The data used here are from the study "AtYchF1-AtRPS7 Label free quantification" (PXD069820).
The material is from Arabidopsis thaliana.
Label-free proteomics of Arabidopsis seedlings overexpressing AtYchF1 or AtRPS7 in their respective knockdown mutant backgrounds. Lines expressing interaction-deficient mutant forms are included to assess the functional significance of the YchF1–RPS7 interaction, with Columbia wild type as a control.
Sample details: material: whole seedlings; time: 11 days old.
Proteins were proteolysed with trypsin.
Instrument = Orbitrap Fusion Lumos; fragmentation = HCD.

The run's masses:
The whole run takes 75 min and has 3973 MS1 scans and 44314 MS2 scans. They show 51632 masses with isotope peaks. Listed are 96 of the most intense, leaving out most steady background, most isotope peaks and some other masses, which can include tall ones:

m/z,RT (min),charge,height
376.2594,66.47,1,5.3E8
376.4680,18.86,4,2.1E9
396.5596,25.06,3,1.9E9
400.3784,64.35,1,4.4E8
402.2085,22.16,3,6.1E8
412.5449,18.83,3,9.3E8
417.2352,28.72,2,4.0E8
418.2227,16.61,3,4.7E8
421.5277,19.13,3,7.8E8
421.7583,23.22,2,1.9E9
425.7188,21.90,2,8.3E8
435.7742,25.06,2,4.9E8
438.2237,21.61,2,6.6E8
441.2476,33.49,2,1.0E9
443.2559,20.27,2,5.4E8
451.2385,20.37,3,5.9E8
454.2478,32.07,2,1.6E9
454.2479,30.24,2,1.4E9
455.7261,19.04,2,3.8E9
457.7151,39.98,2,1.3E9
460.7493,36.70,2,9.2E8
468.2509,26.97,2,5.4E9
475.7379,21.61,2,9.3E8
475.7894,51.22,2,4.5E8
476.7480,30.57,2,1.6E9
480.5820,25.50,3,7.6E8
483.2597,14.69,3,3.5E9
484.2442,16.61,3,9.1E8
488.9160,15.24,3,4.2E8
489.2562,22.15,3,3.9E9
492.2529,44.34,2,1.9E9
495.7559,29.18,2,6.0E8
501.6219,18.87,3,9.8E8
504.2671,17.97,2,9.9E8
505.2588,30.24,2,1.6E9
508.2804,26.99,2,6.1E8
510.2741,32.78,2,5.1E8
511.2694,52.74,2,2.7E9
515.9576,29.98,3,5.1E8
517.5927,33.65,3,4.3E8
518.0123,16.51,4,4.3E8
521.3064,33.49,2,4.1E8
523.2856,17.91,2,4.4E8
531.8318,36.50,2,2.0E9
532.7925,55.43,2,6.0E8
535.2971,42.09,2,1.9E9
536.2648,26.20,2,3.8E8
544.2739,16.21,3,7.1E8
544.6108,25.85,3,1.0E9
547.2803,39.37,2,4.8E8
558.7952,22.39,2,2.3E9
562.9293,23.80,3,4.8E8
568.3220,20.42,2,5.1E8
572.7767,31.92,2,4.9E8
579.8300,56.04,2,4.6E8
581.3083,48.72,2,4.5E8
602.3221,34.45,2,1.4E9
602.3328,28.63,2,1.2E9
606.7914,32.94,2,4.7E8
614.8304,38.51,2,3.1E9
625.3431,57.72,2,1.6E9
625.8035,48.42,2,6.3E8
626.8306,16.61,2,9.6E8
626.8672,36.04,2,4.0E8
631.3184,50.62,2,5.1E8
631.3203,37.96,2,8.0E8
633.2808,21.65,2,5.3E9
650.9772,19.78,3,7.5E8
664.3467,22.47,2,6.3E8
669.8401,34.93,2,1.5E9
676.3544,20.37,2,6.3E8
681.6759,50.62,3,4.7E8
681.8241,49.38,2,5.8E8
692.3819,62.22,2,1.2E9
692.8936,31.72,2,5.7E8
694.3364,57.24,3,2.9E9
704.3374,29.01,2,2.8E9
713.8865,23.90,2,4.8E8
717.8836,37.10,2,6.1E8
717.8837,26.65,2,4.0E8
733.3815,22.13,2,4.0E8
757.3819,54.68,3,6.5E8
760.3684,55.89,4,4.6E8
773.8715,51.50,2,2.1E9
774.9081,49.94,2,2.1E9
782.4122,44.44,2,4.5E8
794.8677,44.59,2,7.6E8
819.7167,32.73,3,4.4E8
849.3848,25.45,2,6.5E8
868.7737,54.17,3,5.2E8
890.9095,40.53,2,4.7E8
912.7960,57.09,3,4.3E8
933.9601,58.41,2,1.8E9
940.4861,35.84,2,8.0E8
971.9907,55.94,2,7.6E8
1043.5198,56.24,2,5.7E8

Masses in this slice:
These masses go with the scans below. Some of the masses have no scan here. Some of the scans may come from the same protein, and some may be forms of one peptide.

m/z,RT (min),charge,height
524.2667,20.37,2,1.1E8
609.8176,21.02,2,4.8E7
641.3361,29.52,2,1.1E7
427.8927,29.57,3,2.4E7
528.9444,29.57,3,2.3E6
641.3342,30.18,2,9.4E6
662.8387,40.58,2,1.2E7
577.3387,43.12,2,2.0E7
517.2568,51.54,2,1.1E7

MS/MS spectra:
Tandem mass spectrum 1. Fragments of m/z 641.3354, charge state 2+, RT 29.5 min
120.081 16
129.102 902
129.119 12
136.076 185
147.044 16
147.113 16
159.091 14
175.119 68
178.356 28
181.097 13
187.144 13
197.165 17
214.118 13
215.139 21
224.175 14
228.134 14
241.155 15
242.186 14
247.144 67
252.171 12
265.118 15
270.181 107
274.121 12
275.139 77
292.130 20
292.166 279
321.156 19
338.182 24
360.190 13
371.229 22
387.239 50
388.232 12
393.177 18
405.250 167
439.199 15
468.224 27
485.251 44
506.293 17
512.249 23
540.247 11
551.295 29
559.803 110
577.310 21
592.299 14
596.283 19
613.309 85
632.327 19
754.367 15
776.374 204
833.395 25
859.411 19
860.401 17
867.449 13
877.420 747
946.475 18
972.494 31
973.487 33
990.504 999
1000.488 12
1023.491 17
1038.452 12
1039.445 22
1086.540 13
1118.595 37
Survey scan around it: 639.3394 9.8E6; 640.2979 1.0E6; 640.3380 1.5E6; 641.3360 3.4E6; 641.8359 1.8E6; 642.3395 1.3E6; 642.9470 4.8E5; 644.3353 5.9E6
Best match: YKITYQFYR
Confidence: 0.99
Lower-ranked matches: -
Fragment annotation: 175.12: y1 +R; 338.18: y2 +Y; 485.25: y3 +F; 613.31: y4 +Q; 776.37: y5 +Y; 877.42: y6 +T; 990.50: y7 +I; 1118.60: y8 +K; 559.80: y8(2+); 292.17: b2 +YK; 405.25: b3 +I; 506.29: b4 +T; 321.16: y2-NH3; 468.22: y3-NH3; 596.28: y4-NH3; 859.41: y6-H2O; 860.40: y6-NH3; 972.49: y7-H2O; 551.30: y8-NH3(2+); 275.14: b2-NH3; 387.24: b3-H2O; 632.33: prec-H2O(2+); 187.14: internal IT-CO; 215.14: internal IT; 242.19: internal KI; 265.12: internal TY; 292.13: internal YQ; 393.18: internal TYQ; 439.20: internal YQF; 540.25: internal TYQF; 120.08: imm F; 136.08: imm Y

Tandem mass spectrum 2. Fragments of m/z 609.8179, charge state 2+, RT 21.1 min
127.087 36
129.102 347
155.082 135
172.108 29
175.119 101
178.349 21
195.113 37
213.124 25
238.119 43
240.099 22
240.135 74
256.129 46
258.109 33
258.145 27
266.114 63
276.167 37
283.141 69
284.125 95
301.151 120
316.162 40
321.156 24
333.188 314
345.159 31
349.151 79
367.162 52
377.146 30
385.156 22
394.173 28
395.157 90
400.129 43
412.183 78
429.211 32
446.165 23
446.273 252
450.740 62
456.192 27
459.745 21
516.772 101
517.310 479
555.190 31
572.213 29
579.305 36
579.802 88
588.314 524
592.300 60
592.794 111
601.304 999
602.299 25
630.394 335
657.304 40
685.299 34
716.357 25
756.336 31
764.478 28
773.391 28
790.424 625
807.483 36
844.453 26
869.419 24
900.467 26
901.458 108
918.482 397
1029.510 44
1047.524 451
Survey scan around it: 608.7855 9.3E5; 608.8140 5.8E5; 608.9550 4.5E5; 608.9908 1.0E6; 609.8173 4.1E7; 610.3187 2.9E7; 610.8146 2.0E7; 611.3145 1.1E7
Best match: (+43.01)-KEQC(+57.02)LALGTR
Confidence: 0.80
Lower-ranked matches: K(+43.01)EQC(+57.02)LALGTR (prob. 0.10)
The peaks do not settle the modification site.
Fragment annotation, taking the likeliest candidate: 175.12: y1 +R; 276.17: y2 +T; 333.19: y3 +G; 446.27: y4 +L; 517.31: y5 +A; 630.39: y6 +L; 790.42: y7 +C(+57.02); 918.48: y8 +Q; 459.75: y8(2+); 1047.52: y9 +E; 172.11: b1 +(+43.01)-K; 301.15: b2 +E; 429.21: b3 +Q; 316.16: y3-NH3; 773.39: y7-NH3; 900.47: y8-H2O; 901.46: y8-NH3; 450.74: y8-H2O(2+); 1029.51: y9-H2O; 283.14: b2-H2O; 284.13: b2-NH3; 412.18: b3-NH3; 572.21: b4-NH3; 685.30: b5-NH3; 756.34: b6-NH3; 869.42: b7-NH3; 601.30: prec-NH3(2+); 240.10: internal EQ-H2O; 258.11: internal EQ; 345.16: internal C(+57.02)LA

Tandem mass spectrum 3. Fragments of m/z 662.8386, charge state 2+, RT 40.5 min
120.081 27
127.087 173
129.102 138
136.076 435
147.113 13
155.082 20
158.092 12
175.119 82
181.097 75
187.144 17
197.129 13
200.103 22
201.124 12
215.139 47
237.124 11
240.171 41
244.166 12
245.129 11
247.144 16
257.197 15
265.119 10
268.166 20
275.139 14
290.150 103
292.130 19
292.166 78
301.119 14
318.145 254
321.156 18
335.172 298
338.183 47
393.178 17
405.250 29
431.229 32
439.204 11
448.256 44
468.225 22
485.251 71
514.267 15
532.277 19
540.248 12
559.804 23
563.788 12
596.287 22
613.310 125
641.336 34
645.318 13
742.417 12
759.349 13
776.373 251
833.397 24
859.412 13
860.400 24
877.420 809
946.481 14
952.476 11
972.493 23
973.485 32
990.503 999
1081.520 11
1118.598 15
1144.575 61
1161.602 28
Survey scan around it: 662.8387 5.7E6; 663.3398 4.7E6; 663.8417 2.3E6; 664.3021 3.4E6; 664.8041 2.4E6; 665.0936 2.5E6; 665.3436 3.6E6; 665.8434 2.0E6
Against scan 1, the neutral mass is about 43.01 Da heavier. The peaks in common include that scan's y2, y3, y4, y5, y6, y7, y8 and y8(2+). Moved by the same mass: scan 1's b2 to 335.17, b3 to 448.26.
Best match: (+43.01)-YKITYQFYR
Confidence: 0.60
Lower-ranked matches: YK(+43.01)ITYQFYR (prob. 0.25)
The peaks do not settle the modification site.
Fragment annotation, taking the likeliest candidate: 175.12: y1 +R; 338.18: y2 +Y; 485.25: y3 +F; 613.31: y4 +Q; 776.37: y5 +Y; 877.42: y6 +T; 990.50: y7 +I; 1118.60: y8 +K; 559.80: y8(2+); 335.17: b2 +(+43.01)-YK; 448.26: b3 +I; 158.09: y1-NH3; 321.16: y2-NH3; 468.23: y3-NH3; 596.29: y4-NH3; 759.35: y5-NH3; 859.41: y6-H2O; 860.40: y6-NH3; 972.49: y7-H2O; 973.49: y7-NH3; 318.15: b2-NH3; 431.23: b3-NH3; 532.28: b4-NH3; 187.14: internal IT-CO; 197.13: internal IT-H2O; 215.14: internal IT; 237.12: internal TY-CO; 265.12: internal TY; 292.13: internal YQ; 393.18: internal TYQ; 540.25: internal TYQF; 120.08: imm F; 136.08: imm Y

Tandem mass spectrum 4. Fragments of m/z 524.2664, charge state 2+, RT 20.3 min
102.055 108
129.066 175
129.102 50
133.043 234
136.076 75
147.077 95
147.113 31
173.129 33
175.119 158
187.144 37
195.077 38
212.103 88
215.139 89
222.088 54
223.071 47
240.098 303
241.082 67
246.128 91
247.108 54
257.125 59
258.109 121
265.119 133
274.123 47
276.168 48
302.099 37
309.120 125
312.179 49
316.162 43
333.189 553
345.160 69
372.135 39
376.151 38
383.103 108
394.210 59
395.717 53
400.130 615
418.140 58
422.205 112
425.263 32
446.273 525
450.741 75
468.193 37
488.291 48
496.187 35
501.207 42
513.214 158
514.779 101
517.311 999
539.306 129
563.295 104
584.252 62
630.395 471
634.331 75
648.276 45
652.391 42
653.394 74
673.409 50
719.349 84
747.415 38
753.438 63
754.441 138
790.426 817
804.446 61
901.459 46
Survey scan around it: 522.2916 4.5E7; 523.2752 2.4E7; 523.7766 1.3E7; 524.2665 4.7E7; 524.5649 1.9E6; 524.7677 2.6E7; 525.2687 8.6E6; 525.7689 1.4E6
Best match: EQC(+57.02)LALGTR
Confidence: 0.99
Lower-ranked matches: -
Fragment annotation: 175.12: y1 +R; 276.17: y2 +T; 333.19: y3 +G; 446.27: y4 +L; 517.31: y5 +A; 630.40: y6 +L; 790.43: y7 +C(+57.02); 395.72: y7(2+); 258.11: b2 +EQ; 418.14: b3 +C(+57.02); 316.16: y3-NH3; 901.46: y8-NH3; 450.74: y8-H2O(2+); 240.10: b2-H2O; 241.08: b2-NH3; 400.13: b3-H2O; 513.21: b4-H2O; 584.25: b5-H2O; 102.06: a1; 246.13: internal C(+57.02)L-CO; 274.12: internal C(+57.02)L; 345.16: internal C(+57.02)LA; 133.04: imm C(cam)
Apparently also in the isolation window: EYTINLHR, charge 2, m/z 523.28; its peaks: 312.18: y2; 425.26: y3; 539.31: y4; 652.39: y5; 753.44: y6

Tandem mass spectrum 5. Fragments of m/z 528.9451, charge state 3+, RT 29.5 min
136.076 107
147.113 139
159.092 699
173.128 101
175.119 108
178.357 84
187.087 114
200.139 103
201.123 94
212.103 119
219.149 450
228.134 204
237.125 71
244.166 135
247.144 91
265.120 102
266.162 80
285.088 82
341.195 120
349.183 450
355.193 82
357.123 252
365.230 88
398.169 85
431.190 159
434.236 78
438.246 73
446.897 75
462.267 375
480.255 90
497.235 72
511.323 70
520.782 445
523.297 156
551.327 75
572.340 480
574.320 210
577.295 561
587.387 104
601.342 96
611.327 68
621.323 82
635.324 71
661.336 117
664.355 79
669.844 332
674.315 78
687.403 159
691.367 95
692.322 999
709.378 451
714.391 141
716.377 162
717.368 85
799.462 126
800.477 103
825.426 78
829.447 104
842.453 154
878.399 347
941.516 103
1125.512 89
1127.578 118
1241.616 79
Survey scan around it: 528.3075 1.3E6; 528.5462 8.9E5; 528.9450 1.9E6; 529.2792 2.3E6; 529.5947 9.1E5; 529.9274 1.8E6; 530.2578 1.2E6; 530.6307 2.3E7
Best match: VFPNGEVQYLH(+57.02)PK
Confidence: 0.90
Lower-ranked matches: -
Fragment annotation: 147.11: y1 +K; 244.17: y2 +P; 438.25: y3 +H(+57.02); 551.33: y4 +L; 714.39: y5 +Y; 842.45: y6 +Q; 941.52: y7 +V; 1127.58: y9 +GE; 1241.62: y10 +N; 621.32: y10(2+); 669.84: y11(2+) +P; 446.90: y11(3+); 247.14: b2 +VF; 349.18: y5-NH3(2+); 825.43: y6-NH3; 661.34: y11-NH3(2+); 219.15: a2; 398.17: internal PNGE; 497.24: internal PNGEV; 136.08: imm Y

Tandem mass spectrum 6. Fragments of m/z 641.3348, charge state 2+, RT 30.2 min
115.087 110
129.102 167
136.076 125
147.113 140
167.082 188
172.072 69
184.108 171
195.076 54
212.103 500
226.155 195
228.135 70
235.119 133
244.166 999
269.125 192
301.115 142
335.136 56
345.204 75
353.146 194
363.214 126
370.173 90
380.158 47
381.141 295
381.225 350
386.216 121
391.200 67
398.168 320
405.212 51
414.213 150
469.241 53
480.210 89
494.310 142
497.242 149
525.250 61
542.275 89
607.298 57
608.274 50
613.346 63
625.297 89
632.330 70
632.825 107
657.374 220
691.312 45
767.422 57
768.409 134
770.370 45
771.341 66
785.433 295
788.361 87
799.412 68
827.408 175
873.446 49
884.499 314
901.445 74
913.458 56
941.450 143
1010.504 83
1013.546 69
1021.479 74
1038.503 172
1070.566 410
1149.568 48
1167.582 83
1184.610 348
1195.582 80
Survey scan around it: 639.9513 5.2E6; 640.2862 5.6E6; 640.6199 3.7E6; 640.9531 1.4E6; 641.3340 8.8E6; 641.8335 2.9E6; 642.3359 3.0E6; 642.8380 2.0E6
Best match: PNGEVQYLHPK
Confidence: 0.99
Lower-ranked matches: -
Fragment annotation: 147.11: y1 +K; 244.17: y2 +P; 381.23: y3 +H; 494.31: y4 +L; 657.37: y5 +Y; 785.43: y6 +Q; 884.50: y7 +V; 1013.55: y8 +E; 1070.57: y9 +G; 1184.61: y10 +N; 212.10: b2 +PN; 269.13: b3 +G; 398.17: b4 +E; 497.24: b5 +V; 625.30: b6 +Q; 788.36: b7 +Y; 901.45: b8 +L; 1038.50: b9 +H; 129.10: y1-H2O; 226.16: y2-H2O; 363.21: y3-H2O; 768.41: y6-NH3; 1167.58: y10-NH3; 195.08: b2-NH3; 380.16: b4-H2O; 381.14: b4-NH3; 480.21: b5-NH3; 608.27: b6-NH3; 1021.48: b9-NH3; 184.11: a2; 370.17: a4; 469.24: a5; 873.45: a8; 1010.50: a9; 632.33: prec-H2O(2+); 632.83: prec-NH3(2+); 172.07: internal NG; 228.14: internal VQ; 235.12: internal HP; 301.12: internal NGE; 391.20: internal VQY; 405.21: internal QYL; 414.21: internal YLH; 542.28: internal QYLH; 136.08: imm Y

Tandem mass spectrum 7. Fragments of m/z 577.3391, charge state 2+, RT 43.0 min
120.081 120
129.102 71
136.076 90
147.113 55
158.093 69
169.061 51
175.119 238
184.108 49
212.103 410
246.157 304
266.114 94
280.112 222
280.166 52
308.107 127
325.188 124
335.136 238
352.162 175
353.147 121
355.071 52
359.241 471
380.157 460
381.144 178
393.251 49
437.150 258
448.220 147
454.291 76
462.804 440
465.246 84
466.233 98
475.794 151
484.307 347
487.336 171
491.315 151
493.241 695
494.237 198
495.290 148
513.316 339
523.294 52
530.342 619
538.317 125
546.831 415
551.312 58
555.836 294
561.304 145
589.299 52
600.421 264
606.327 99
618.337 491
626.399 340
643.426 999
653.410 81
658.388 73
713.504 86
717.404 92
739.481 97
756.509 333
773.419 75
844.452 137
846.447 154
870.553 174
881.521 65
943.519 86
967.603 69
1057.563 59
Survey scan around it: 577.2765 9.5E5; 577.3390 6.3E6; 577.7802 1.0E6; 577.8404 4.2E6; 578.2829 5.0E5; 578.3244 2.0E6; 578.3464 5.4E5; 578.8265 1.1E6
Best match: EGPNLLK(+43.01)LAR
Confidence: 0.90
Lower-ranked matches: -
Fragment annotation: 175.12: y1 +R; 246.16: y2 +A; 359.24: y3 +L; 530.34: y4 +K(+43.01); 643.43: y5 +L; 756.51: y6 +L; 870.55: y7 +N; 967.60: y8 +P; 484.31: y8(2+); 158.09: y1-NH3; 513.32: y4-NH3; 626.40: y5-NH3; 739.48: y6-NH3; 475.79: y8-NH3(2+); 169.06: b2-H2O; 266.11: b3-H2O; 380.16: b4-H2O; 381.14: b4-NH3; 493.24: b5-H2O; 606.33: b6-H2O; 184.11: internal PN-CO; 212.10: internal PN; 325.19: internal PNL

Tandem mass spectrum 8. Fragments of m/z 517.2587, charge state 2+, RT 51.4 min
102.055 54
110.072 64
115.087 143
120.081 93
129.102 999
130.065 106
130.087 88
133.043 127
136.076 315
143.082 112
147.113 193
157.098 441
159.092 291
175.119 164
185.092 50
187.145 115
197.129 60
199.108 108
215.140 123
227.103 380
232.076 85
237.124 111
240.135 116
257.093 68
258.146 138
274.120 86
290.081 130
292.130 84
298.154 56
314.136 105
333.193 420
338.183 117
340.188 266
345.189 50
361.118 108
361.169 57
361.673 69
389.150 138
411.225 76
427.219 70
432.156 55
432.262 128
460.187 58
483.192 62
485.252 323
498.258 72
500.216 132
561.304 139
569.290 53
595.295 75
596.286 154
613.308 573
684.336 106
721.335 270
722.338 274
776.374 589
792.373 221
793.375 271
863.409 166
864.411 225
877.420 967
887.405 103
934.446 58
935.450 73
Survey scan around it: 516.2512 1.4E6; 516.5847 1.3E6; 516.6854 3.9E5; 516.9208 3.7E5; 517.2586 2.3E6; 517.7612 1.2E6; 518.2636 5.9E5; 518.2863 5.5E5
Relative to scan 1, this peptide measures about 248.15 Da lighter. Recurring here: scan 1's y1, y2, y3, y4, y5 and y6. Shifted by that mass: scan 1's b3 to 157.10 (b1 here), b4 to 258.15 (b2 here).
Best match: (+43.01)-ITYQFYR
Confidence: 0.90
Lower-ranked matches: -
Fragment annotation: 175.12: y1 +R; 338.18: y2 +Y; 485.25: y3 +F; 613.31: y4 +Q; 776.37: y5 +Y; 877.42: y6 +T; 157.10: b1 +(+43.01)-I; 258.15: b2 +T; 596.29: y4-NH3; 240.14: b2-H2O; 129.10: a1; 292.13: internal YQ; 120.08: imm F; 136.08: imm Y

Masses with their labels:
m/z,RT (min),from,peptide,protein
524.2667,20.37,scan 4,EQC(+57.02)LALGTR,psaD1 (or a close relative)
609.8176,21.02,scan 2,(+43.01)-KEQC(+57.02)LALGTR (site uncertain),psaD1 (or a close relative)
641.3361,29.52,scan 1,YKITYQFYR,psaD1 (or a close relative)
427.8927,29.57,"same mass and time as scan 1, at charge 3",YKITYQFYR,psaD1 (or a close relative)
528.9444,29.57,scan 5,VFPNGEVQYLH(+57.02)PK,psaD1 (or a close relative)
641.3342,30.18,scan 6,PNGEVQYLHPK,psaD1 (or a close relative)
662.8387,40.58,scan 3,(+43.01)-YKITYQFYR (site uncertain),psaD1 (or a close relative)
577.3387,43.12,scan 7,EGPNLLK(+43.01)LAR,psaD1 (or a close relative)
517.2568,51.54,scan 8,(+43.01)-ITYQFYR,psaD1 (or a close relative)

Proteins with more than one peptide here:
- Scans 1, 2, 3, 4, 5, 6, 7 and 8: 7 peptides of Photosystem I reaction center subunit II-1, chloroplastic (psaD1, Q9S7H1). These scans cover residues 122-141 and 146-167 of its 208 residues. Each could also come from a close relative.